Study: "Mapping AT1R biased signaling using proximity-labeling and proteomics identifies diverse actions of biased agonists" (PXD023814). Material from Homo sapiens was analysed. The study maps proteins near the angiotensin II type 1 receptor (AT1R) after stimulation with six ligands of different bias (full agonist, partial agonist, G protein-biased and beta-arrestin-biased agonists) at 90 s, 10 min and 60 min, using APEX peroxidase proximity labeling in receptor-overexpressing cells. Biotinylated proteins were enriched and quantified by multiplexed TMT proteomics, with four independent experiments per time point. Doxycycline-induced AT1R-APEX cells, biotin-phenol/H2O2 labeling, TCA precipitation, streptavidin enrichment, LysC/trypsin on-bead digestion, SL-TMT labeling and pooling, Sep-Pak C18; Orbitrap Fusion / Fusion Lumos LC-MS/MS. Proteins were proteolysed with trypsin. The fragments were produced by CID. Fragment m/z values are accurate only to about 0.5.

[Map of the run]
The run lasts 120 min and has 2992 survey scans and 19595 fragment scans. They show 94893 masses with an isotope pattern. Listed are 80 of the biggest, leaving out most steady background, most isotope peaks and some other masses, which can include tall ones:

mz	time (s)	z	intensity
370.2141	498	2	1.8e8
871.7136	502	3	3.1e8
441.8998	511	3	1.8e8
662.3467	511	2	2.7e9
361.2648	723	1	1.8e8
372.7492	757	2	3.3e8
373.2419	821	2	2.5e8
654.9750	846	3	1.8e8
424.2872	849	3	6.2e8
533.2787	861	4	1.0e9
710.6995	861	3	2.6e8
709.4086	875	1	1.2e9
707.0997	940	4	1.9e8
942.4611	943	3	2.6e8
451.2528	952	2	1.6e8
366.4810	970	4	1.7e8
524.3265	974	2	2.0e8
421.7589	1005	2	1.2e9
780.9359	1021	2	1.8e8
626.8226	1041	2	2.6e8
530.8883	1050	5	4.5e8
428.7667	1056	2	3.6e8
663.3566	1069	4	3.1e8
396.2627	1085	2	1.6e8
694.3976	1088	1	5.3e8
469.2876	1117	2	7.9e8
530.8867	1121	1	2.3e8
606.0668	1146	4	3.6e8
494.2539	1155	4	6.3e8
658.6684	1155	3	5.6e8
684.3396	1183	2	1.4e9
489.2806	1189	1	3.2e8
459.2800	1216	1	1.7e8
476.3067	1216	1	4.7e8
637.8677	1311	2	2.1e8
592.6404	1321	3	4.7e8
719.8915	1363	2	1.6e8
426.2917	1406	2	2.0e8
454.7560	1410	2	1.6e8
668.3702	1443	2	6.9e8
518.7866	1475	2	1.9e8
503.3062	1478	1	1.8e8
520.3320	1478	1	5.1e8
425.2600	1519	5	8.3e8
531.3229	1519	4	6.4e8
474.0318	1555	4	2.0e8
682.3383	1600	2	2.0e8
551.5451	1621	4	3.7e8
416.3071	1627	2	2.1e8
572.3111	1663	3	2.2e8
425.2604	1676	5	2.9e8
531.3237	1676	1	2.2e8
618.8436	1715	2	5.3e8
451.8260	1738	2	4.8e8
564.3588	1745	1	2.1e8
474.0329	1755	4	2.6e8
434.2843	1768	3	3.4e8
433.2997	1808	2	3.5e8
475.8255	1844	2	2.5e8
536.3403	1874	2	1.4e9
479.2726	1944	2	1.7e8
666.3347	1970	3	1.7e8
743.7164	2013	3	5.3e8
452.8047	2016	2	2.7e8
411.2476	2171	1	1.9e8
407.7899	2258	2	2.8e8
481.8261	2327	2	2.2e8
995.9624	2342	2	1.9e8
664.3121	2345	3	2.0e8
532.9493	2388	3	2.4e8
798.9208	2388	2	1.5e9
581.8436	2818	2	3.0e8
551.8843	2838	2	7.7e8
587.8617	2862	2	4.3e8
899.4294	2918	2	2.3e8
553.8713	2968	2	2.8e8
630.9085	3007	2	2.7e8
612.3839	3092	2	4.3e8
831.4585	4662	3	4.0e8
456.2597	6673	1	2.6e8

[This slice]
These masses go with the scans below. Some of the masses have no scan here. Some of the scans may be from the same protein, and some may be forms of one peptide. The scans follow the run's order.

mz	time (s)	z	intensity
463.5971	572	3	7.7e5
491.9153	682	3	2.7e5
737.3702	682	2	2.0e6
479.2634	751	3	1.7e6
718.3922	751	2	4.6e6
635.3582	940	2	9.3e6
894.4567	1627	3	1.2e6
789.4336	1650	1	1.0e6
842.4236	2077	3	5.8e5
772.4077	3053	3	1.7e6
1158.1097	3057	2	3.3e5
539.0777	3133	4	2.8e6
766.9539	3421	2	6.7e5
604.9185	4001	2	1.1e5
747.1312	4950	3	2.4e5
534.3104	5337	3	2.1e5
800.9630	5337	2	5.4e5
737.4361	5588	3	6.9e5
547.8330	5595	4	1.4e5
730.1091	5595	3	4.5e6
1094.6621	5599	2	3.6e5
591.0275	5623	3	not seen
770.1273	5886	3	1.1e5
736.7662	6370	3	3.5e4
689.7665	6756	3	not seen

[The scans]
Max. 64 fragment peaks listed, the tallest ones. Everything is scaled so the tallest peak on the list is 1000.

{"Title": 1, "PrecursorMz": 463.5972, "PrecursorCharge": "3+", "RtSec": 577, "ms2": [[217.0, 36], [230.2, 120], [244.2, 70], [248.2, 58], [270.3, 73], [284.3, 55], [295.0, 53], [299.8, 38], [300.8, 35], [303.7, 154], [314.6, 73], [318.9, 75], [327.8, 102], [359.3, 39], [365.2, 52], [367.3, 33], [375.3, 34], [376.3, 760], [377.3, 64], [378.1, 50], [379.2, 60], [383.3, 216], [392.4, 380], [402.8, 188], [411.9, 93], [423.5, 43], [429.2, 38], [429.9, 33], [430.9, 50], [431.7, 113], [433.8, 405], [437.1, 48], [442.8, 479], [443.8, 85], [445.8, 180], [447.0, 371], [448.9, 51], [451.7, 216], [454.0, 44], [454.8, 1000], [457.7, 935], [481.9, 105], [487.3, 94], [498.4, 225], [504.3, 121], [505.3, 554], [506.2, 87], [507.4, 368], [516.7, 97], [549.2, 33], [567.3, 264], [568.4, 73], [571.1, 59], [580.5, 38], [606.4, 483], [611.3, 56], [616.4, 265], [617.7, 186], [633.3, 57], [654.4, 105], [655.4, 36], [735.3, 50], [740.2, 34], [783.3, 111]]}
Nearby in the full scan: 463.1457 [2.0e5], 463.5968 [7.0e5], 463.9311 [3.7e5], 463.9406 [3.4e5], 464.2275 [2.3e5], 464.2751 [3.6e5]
Peptide candidates:
1) [+229.1629]-HSLSETEK[+229.1629]	99%
Peaks accounted for: y3 2+ (303.7); b4 2+ (327.8); b1 (367.3); y1 (376.3); y1 isotope (377.3); b5-H2O 2+ (383.3); b5 2+ (392.4); y5-H2O 2+ (402.8); y5 2+ (411.9); b6-H2O 2+ (433.8); b6 2+ (442.8); prec-H2O 3+ (457.7); y2-H2O (487.3); b7-H2O 2+ (498.4); y2 (505.3); y2 isotope (506.2); b7 2+ (507.4); b3 (567.3); b3 isotope (568.4); y3 (606.4); b4 (654.4); b4 isotope (655.4); y4 (735.3); b5 (783.3)

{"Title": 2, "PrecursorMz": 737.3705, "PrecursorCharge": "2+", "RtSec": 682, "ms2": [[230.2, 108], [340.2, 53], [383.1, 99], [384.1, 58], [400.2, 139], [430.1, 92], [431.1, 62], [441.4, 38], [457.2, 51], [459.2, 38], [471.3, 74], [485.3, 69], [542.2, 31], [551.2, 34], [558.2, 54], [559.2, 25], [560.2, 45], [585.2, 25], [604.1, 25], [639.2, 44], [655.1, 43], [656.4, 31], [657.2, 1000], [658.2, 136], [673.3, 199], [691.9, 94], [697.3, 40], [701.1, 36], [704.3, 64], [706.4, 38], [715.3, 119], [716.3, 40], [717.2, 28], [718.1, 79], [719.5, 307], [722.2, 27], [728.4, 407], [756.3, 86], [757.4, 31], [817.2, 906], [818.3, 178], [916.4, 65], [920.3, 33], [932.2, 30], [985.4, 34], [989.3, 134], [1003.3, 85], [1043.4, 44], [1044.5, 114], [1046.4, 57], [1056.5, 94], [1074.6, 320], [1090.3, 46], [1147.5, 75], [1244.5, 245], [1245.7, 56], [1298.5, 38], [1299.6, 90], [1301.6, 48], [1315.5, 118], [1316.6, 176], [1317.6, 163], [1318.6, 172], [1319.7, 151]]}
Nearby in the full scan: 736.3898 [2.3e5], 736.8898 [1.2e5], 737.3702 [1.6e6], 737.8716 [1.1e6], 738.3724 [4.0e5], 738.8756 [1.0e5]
Peptide candidates:
1) [+229.1629]-PGTGDVC[+57.0215]SAPAGR	99%
Peaks accounted for: y4-NH3 (383.1); y4 (400.2); a3 (457.2); y5 (471.3); b3 (485.3); b4 (542.2); y6 (558.2); y6 isotope (559.2); b5-H2O (639.2); b5 (657.2); b5 isotope (658.2); y7-NH3 (701.1); y7 (718.1); prec-H2O 2+ (728.4); b6 (756.3); b6 isotope (757.4); y8 (817.2); y8 isotope (818.3); b7 (916.4); y9 (932.2); b8-H2O (985.4); y10 (989.3); b8 (1003.3); a9 (1046.4); b9-H2O (1056.5); b9 (1074.6); y11 (1090.3); y12 (1147.5); b12 (1299.6)

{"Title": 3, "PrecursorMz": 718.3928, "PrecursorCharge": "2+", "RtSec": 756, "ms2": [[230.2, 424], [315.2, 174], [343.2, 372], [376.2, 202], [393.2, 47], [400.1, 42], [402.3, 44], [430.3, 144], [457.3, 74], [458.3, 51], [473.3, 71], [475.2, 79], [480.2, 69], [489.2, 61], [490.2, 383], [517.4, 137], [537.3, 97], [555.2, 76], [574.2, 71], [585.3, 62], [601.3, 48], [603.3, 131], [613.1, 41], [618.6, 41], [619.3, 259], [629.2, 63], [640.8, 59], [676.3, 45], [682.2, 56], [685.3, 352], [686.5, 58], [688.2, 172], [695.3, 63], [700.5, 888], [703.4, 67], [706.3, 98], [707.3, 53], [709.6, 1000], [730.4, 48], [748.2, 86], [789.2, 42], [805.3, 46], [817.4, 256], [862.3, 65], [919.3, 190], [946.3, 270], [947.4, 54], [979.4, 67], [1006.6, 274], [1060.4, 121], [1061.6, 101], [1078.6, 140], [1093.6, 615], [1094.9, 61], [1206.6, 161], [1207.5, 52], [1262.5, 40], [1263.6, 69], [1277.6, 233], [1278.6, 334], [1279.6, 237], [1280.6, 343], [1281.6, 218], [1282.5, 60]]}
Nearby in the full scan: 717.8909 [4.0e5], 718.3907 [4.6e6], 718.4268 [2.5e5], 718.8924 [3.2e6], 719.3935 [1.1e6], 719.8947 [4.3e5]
Peptide candidates:
1) [+229.1629]-LSSGNEENK[+229.1629]	99%
Peaks accounted for: a1 (315.2); b1 (343.2); y1 (376.2); a2 (402.3); b2 (430.3); y2-NH3 (473.3); a3 (489.2); y2 (490.2); b3 (517.4); b4 (574.2); y3-H2O (601.3); y3 (619.3); b5 (688.2); prec-H2O 2+ (709.6); y4-H2O (730.4); y4 (748.2); b6 (817.4); y5 (862.3); y6 (919.3); b7 (946.3); b7 isotope (947.4); y7 (1006.6); b8 (1060.4); b8 isotope (1061.6); y8 (1093.6)

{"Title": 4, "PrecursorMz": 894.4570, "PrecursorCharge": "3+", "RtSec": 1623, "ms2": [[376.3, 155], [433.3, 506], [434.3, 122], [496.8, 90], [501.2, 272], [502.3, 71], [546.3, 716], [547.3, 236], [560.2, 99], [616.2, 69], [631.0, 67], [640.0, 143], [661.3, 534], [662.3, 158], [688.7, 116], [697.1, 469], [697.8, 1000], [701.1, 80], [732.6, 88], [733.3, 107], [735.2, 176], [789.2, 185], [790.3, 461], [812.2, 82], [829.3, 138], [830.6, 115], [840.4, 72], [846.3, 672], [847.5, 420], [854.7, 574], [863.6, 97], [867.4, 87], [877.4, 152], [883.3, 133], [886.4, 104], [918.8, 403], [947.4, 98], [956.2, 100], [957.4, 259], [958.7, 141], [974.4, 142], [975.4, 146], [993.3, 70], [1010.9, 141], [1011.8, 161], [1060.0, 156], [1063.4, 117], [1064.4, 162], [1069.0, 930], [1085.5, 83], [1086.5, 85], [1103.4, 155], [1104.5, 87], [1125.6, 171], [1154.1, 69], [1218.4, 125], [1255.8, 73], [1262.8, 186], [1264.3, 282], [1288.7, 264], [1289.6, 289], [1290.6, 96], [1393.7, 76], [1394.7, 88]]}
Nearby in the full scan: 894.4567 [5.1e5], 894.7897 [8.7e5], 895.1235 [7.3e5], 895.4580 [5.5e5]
Peptide candidates:
1) [+229.1629]-RDSLGAYASQDANEQGQDLGK[+229.1629]	99%
Peaks accounted for: y1 (376.3); y2 (433.3); y2 isotope (434.3); b7 2+ (496.8); b2 (501.2); b2 isotope (502.3); y3 (546.3); y3 isotope (547.3); a3 (560.2); b10-H2O 2+ (631.0); b10 2+ (640.0); y4 (661.3); y4 isotope (662.3); b11 2+ (697.8); b4 (701.1); b12 2+ (733.3); y5 (789.2); b13 2+ (790.3); b6 (829.3); y6 (846.3); b14 2+ (854.7); b15 2+ (918.8); b16 2+ (947.4); y7-NH3 (957.4); y7 (974.4); b7-NH3 (975.4); b17 2+ (1010.9); b8 (1063.4); b18 2+ (1069.0); y8-H2O (1085.5); y8-NH3 (1086.5); y8 (1103.4); y8 isotope (1104.5); y10 (1288.7); b11 (1393.7)

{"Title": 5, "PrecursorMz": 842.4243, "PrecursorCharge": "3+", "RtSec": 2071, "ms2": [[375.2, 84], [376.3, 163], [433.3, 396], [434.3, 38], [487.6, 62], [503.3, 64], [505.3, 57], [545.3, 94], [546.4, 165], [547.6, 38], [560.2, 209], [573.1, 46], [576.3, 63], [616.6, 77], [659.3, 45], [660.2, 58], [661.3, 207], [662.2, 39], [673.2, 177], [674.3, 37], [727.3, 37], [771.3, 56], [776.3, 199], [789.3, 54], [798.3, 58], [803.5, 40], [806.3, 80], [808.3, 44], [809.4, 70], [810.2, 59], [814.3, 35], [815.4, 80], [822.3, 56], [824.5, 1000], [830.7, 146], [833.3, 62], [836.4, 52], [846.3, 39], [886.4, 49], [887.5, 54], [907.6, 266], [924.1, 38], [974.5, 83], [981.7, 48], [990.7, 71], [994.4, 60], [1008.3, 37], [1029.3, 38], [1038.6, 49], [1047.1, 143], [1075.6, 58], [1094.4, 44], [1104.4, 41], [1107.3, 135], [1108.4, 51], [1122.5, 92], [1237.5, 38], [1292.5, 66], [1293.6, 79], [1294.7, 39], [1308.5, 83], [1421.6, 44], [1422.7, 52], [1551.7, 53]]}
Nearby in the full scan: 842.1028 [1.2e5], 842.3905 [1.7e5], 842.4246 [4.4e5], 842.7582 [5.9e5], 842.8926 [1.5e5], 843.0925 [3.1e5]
Compared with scan 4, this peptide measures about 156.10 Da lighter. Shared peaks include that scan's y1, y2, y3, y4, y6 and y7. Shifted by that mass, divided by the ion's charge: that scan's b4 to 545.3 (b3 here), b6 to 673.2 (b5 here), b8 to 907.6 (b7 here), b11 to 1237.5 (b10 here), b14 2+ to 776.3 (b13 2+ here).
Peptide candidates:
1) [+229.1629]-DSLGAYASQDANEQGQDLGK[+229.1629]	99%
Peaks accounted for: y1 (376.3); y2 (433.3); y2 isotope (434.3); b3 (545.3); y3 (546.4); y3 isotope (547.6); y4 (661.3); y4 isotope (662.2); b5 (673.2); b5 isotope (674.3); b13 2+ (776.3); y6 (846.3); b7 (907.6); y7 (974.5); b8 (994.4); b18 2+ (1047.1); b19 2+ (1075.6); b9-H2O (1104.4); b9 (1122.5); b10 (1237.5); b11 (1308.5); b12 (1422.7); b13 (1551.7)

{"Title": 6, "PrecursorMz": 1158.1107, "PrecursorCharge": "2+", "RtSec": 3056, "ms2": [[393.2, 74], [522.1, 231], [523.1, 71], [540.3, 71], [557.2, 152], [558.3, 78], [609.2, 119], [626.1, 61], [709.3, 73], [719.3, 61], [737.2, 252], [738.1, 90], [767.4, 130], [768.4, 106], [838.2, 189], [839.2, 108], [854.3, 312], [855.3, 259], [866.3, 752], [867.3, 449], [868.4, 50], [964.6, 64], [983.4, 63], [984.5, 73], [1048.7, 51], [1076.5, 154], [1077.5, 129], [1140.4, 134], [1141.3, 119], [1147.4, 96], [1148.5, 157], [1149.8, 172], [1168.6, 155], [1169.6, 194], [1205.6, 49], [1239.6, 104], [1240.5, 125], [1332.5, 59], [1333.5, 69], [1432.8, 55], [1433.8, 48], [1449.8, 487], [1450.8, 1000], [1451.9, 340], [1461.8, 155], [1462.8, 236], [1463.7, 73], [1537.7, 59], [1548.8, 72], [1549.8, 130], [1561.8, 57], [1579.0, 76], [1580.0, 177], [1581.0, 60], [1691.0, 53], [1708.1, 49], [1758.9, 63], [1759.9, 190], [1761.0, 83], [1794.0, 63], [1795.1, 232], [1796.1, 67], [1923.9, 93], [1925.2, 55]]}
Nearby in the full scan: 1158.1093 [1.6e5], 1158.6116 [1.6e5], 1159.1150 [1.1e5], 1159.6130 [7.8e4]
Peptide candidates:
1) [+229.1629]-YESQEPLAGQESPLPLATR	99%
Peaks accounted for: b1 (393.2); b2 (522.1); b2 isotope (523.1); y5-NH3 (540.3); y5 (557.2); b3 (609.2); a4 (709.3); b4-H2O (719.3); b4 (737.2); b4 isotope (738.1); y7 (767.4); a5 (838.2); y8 (854.3); b5 (866.3); b5 isotope (867.3); y9 (983.4); b7 (1076.5); b7 isotope (1077.5); b8 (1147.4); prec-NH3 2+ (1149.8); y11 (1168.6); y12 (1239.6); b10 (1332.5); y14 (1449.8); b11 (1461.8); y15-NH3 (1561.8); b14 (1758.9)

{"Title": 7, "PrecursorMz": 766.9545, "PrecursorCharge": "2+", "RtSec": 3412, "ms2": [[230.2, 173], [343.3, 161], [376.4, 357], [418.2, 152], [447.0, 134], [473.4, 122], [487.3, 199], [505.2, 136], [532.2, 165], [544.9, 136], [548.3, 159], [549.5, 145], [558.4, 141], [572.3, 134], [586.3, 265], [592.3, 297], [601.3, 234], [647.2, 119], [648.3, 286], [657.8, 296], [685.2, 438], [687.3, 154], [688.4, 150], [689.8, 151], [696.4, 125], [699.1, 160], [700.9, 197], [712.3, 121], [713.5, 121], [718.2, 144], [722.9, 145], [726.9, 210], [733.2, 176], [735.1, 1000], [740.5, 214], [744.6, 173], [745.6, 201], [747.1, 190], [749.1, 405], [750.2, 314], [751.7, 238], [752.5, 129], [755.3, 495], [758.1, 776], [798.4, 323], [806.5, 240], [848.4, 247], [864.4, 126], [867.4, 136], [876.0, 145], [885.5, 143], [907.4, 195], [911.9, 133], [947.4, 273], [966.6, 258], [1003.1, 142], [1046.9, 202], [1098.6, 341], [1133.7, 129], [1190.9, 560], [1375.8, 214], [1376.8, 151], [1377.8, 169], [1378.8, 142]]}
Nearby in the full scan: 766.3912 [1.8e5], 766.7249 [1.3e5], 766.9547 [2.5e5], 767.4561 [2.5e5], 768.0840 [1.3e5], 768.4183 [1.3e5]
Peptide candidates:
1) [+229.1629]-IGSVVISVNPYR	99%
Peaks accounted for: b1 (343.3); y3-NH3 (418.2); b3 (487.3); y4-NH3 (532.2); a4 or y10-H2O 2+ (558.4); b4 (586.3); y5 (648.3); b5 (685.2); y6 (735.1); prec-H2O 2+ (758.1); b6 (798.4); y7 (848.4); b7-H2O (867.4); b7 (885.5); y8 (947.4); b8-H2O (966.6); b9 (1098.6); y10 (1133.7); y11 (1190.9)

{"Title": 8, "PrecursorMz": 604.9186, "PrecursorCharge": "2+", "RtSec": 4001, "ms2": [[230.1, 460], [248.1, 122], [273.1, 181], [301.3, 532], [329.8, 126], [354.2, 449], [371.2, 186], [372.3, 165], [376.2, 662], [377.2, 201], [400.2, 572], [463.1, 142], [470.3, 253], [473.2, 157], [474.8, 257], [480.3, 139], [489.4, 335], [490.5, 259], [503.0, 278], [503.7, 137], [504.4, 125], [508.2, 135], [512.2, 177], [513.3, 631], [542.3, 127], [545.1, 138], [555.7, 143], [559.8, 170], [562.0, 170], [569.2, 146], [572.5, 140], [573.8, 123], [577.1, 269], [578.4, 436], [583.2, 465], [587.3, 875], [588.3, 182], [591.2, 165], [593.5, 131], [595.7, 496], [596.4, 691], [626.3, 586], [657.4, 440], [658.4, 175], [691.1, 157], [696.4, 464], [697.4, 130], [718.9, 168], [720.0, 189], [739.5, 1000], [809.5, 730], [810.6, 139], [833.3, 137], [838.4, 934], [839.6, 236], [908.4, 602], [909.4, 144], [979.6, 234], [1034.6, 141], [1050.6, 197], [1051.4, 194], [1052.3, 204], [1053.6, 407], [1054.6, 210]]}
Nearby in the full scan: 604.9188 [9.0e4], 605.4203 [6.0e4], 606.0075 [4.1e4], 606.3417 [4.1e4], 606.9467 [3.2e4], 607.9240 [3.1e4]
Peptide candidates:
1) [+229.1629]-AVIILVPVR	99%
Peaks accounted for: a1 (273.1); b1 (301.3); y3 (371.2); b2 (400.2); y4 (470.3); b3 (513.3); y5 (583.2); prec-H2O 2+ (595.7); b4 (626.3); y6 (696.4); y6 isotope (697.4); b5 (739.5); y7 (809.5); y7 isotope (810.6); b6 (838.4); b6 isotope (839.6); y8 (908.4); y8 isotope (909.4); b8 (1034.6)

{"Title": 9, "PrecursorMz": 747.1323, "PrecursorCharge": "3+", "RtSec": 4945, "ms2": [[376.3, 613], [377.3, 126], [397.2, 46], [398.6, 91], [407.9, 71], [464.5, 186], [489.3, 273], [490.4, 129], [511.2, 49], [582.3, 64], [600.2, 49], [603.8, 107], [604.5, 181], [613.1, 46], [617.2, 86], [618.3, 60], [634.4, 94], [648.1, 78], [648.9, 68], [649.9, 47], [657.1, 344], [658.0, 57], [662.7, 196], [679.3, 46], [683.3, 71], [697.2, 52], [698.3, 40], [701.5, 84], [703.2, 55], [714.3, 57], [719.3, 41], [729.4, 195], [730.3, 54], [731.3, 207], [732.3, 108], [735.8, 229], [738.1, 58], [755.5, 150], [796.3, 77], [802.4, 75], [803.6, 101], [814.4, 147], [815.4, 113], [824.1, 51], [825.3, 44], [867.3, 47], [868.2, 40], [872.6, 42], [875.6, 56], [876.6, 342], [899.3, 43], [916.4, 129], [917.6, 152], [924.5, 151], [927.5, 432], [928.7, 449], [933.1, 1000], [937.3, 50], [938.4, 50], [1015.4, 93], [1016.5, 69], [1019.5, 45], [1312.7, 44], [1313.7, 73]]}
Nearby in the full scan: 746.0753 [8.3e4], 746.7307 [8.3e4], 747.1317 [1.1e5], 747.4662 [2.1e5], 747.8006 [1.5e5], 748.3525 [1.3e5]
Peptide candidates:
1) [+229.1629]-TVAVTIIPSIVNANQIK[+229.1629]	99%
Peaks accounted for: y1 (376.3); y1 isotope (377.3); y2 (489.3); b4-H2O (582.3); b10-H2O 2+ (603.8); y3 (617.2); y10 2+ (657.1); b11 2+ (662.7); b5-H2O (683.3); b5 (701.5); b12 2+ (719.3); y4 (731.3); y4 isotope (732.3); b6-H2O (796.3); y5 (802.4); b6 (814.4); y6 (916.4); b7 (927.5); b16 2+ (933.1); y7 (1015.4); y7 isotope (1016.5); y10 (1312.7)

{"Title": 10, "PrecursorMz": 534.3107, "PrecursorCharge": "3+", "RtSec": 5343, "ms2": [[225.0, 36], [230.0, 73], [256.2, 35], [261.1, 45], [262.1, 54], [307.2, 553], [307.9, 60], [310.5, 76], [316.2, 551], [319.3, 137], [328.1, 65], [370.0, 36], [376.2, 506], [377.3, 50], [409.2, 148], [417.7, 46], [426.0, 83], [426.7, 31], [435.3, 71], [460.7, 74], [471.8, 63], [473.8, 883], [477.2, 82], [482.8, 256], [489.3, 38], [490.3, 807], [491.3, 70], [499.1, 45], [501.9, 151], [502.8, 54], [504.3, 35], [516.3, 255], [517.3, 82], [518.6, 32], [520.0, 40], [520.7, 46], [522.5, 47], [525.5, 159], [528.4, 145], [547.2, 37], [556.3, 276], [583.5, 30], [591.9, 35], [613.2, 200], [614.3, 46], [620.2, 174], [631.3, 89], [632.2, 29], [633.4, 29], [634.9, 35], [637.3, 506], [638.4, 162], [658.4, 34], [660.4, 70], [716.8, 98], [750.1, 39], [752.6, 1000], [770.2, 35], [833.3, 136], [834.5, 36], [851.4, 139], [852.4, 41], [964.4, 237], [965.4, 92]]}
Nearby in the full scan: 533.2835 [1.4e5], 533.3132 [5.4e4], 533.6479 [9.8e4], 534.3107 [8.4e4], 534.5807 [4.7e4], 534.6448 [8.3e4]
Peptide candidates:
1) [+229.1629]-MEIFTLFNK[+229.1629]	90%
Peaks accounted for: y3 2+ (319.3); y1 (376.2); y1 isotope (377.3); b5 2+ or y5 2+ (426.0); b6-H2O 2+ (473.8); b6 2+ (482.8); y2 (490.3); y2 isotope (491.3); prec-H2O 3+ (528.4); y7 2+ or b7 2+ (556.3); b8 2+ (613.2); y3 (637.3); y3 isotope (638.4); b5 or y5 (851.4); b6 (964.4); b6 isotope (965.4)

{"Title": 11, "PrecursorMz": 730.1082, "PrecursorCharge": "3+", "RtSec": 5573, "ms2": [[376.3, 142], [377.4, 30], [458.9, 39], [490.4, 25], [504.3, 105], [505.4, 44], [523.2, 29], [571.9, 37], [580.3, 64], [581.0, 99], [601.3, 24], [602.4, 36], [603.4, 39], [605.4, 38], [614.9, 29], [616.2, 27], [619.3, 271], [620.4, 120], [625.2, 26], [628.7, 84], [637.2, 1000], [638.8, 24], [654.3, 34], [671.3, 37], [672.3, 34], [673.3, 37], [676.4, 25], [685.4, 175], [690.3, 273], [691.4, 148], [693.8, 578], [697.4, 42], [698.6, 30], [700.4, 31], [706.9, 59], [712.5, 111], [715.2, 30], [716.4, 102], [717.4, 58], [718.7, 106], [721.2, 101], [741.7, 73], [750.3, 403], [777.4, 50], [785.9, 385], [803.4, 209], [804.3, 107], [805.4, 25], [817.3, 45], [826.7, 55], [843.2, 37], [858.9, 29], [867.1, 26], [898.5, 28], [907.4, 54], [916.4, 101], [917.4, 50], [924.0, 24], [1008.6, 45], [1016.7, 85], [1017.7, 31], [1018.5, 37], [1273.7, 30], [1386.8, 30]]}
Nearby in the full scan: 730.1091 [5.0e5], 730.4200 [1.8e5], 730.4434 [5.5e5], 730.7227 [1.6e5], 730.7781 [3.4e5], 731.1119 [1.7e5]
Peptide candidates:
1) [+229.1629]-IFLLTNNNLLLADQK[+229.1629]	99%
Peaks accounted for: y1 (376.3); y1 isotope (377.4); b2 (490.4); y2 (504.3); y2 isotope (505.4); b8 2+ (580.3); y3-H2O (601.3); y3-NH3 (602.4); b3 (603.4); y3 (619.3); y3 isotope (620.4); b9 2+ (637.2); y4-NH3 (673.3); y4 (690.3); y4 isotope (691.4); b10 2+ (693.8); b4 (716.4); b4 isotope (717.4); b11 2+ (750.3); b12 2+ (785.9); y5 (803.4); y5 isotope (804.3); b13 2+ (843.2); y6 (916.4); y6 isotope (917.4)

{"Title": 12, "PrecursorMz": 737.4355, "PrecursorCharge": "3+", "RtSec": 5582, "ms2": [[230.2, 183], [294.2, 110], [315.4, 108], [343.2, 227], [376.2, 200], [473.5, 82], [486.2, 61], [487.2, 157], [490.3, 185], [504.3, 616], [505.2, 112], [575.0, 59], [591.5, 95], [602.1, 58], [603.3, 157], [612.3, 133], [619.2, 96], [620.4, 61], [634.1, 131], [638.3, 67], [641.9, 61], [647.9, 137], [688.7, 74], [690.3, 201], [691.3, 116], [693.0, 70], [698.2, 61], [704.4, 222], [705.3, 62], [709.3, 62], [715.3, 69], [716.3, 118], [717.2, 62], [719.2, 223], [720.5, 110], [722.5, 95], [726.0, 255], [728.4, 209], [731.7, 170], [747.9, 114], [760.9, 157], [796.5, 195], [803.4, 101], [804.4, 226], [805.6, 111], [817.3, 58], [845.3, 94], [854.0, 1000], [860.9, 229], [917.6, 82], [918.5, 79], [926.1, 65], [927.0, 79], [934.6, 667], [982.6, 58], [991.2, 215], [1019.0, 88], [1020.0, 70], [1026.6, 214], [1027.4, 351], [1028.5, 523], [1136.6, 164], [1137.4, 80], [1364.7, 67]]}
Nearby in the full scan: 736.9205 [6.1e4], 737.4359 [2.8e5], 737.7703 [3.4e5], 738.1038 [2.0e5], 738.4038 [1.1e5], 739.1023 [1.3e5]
Peptide candidates: unassigned

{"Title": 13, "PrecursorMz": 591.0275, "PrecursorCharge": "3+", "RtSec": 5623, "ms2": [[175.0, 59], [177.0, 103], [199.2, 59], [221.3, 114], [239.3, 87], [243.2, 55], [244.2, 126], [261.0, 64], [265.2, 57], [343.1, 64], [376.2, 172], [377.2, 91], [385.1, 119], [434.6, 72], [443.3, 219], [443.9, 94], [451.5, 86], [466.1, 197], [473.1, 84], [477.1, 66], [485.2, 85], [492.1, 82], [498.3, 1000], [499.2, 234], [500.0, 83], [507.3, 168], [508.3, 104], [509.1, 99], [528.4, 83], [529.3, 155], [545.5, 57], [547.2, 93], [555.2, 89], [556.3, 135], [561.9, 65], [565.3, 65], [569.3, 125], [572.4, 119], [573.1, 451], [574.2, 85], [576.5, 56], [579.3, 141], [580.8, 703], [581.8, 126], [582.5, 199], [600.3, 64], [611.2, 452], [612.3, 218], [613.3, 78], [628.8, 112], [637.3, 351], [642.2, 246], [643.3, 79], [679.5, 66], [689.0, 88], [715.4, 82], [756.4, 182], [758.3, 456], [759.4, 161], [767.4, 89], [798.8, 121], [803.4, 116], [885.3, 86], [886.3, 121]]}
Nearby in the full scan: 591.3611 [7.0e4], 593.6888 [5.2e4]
Peptide candidates:
1) [+229.1629]-VSLLNEQFLPLIR	99%
Peaks accounted for: y1 (175.0); b6 2+ (443.3); y7 2+ (443.9); y4 (498.3); y4 isotope (499.2); b7 2+ (507.3); b3 (529.3); y9 2+ (565.3); b8 2+ (580.8); y5 (611.2); y5 isotope (612.3); b9 2+ (637.3); b4 (642.2); b4 isotope (643.3); b5 (756.4); y6 (758.3); y6 isotope (759.4); b12 2+ (798.8); b6 (885.3); y7 (886.3)

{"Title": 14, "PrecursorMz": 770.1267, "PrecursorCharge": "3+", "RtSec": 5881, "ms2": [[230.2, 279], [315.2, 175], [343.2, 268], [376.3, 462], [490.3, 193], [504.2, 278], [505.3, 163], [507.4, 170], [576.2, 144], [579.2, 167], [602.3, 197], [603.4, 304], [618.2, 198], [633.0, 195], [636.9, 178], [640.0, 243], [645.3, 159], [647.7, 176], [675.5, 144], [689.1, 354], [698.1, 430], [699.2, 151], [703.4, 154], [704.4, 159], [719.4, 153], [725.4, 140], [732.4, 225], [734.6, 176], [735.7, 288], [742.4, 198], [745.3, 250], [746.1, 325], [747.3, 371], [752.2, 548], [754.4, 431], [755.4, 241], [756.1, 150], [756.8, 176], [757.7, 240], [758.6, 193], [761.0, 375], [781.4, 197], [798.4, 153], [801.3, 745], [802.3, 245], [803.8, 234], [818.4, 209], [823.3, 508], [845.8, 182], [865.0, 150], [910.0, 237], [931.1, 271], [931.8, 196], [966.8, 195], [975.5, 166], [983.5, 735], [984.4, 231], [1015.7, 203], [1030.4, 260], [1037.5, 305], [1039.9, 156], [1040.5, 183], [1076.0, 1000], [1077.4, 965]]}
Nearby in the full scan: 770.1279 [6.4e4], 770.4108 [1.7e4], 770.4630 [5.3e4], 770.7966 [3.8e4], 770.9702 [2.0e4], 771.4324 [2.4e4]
Peptide candidates: unknown

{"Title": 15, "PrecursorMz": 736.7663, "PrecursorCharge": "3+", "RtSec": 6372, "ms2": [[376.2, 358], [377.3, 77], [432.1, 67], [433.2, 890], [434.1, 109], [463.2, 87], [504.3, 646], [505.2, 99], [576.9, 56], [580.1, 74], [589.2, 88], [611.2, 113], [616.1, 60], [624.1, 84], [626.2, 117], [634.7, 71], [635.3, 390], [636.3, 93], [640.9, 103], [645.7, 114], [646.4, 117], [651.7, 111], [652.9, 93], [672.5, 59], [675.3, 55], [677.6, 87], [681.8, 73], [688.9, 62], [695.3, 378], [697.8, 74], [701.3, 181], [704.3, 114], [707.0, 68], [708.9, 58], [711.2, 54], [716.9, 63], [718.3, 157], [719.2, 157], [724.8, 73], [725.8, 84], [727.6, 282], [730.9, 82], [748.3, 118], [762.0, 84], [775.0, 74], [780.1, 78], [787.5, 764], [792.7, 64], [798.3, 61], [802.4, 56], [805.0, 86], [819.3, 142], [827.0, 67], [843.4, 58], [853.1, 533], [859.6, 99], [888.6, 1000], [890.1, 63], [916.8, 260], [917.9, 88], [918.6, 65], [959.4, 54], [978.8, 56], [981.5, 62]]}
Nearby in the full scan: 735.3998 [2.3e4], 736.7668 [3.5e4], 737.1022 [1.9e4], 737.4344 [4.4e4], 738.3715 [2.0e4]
Peptide candidates:
1) [+229.1629]-REEGIYSILVALMAGK[+229.1629]	99%
Peaks accounted for: y1 (376.2); y1 isotope (377.3); y2 (433.2); y2 isotope (434.1); y3 (504.3); y3 isotope (505.2); b8 2+ (589.2); b3-H2O (626.2); y4 (635.3); y4 isotope (636.3); b9 2+ (645.7); b10 2+ (695.3); y11 2+ (697.8); b4 (701.3); y5 (748.3); b12 2+ (787.5); y6-NH3 (802.4); y6 (819.3); b13 2+ (853.1); b14 2+ (888.6); b15 2+ (916.8); y7 (918.6); b6-H2O (959.4)

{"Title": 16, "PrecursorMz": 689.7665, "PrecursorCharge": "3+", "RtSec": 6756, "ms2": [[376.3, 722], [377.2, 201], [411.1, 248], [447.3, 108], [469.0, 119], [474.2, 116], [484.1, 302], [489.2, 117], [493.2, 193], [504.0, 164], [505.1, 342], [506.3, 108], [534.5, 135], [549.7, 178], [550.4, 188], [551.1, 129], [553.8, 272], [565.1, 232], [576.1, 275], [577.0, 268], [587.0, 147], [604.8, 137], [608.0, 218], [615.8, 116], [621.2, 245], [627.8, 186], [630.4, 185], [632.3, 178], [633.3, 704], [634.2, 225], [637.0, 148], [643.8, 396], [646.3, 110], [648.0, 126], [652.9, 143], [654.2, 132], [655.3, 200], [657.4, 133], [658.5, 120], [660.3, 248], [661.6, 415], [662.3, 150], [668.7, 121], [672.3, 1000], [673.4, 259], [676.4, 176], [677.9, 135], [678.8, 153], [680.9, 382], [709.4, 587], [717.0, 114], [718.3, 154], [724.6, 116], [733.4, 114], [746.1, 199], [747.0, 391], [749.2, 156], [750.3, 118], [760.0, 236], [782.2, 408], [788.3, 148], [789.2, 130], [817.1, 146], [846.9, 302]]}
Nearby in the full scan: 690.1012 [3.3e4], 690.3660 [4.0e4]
Peptide candidates:
1) [+229.1629]-LPILVQLVDTLGAEK[+229.1629]	55%
Peaks accounted for: y1 (376.3); y1 isotope (377.2); b7 2+ (504.0); y2 (505.1); y2 isotope (506.3); y4 (633.3); y4 isotope (634.2); b10 2+ (661.6); b12 2+ (747.0); b13 2+ (782.2); b14 2+ (846.9)

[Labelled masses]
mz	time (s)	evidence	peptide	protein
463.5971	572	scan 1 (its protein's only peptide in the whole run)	[+229.1629]-HSLSETEK[+229.1629]	NCR3LG1 (rests on one peptide)
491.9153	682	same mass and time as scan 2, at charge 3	[+229.1629]-PGTGDVC[+57.0215]SAPAGR	RFTN1
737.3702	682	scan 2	[+229.1629]-PGTGDVC[+57.0215]SAPAGR	RFTN1
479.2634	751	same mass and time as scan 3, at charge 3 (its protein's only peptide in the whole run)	[+229.1629]-LSSGNEENK[+229.1629]	CHORDC1 (rests on one peptide)
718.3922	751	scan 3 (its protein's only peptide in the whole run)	[+229.1629]-LSSGNEENK[+229.1629]	CHORDC1 (rests on one peptide)
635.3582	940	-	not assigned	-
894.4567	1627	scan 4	[+229.1629]-RDSLGAYASQDANEQGQDLGK[+229.1629]	TNKS1BP1
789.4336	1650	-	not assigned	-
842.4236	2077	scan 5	[+229.1629]-DSLGAYASQDANEQGQDLGK[+229.1629]	TNKS1BP1
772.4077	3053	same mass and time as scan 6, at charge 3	[+229.1629]-YESQEPLAGQESPLPLATR	TNKS1BP1
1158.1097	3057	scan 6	[+229.1629]-YESQEPLAGQESPLPLATR	TNKS1BP1
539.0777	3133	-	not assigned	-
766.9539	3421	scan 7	[+229.1629]-IGSVVISVNPYR	MYO1B
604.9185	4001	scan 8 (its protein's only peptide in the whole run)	[+229.1629]-AVIILVPVR	ATG4C (rests on one peptide)
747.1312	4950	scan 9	[+229.1629]-TVAVTIIPSIVNANQIK[+229.1629]	ATP7A
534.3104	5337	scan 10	[+229.1629]-MEIFTLFNK[+229.1629]	RFTN1
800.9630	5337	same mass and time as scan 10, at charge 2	[+229.1629]-MEIFTLFNK[+229.1629]	RFTN1
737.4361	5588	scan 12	not assigned	-
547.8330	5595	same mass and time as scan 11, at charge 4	[+229.1629]-IFLLTNNNLLLADQK[+229.1629]	MYO1B
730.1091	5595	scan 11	[+229.1629]-IFLLTNNNLLLADQK[+229.1629]	MYO1B
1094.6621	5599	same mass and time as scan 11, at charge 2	[+229.1629]-IFLLTNNNLLLADQK[+229.1629]	MYO1B
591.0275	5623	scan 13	[+229.1629]-VSLLNEQFLPLIR	HEATR1
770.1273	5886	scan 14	not assigned	-
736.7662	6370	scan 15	[+229.1629]-REEGIYSILVALMAGK[+229.1629]	ATP7A
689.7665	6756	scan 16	[+229.1629]-LPILVQLVDTLGAEK[+229.1629] (uncertain)	HEATR1, if the peptide is right

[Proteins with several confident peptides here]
- Scans 2 and 10: 2 peptides of Raftlin (RFTN1, Q14699). These scans cover residues 205-217 and 277-285 of its 578 residues.
- Scans 4, 5 and 6: 3 peptides of 182 kDa tankyrase-1-binding protein (TNKS1BP1, Q9C0C2). These scans cover residues 590-608 and 891-911 of its 1729 residues.
- Scans 7 and 11: 2 peptides of Unconventional myosin-Ib (MYO1B, O43795). These scans cover residues 48-59 and 1007-1021 of its 1136 residues.
- Scans 9 and 15: 2 peptides of Copper-transporting ATPase 1 (ATP7A, Q04656). These scans cover residues 124-140 and 512-527 of its 1500 residues.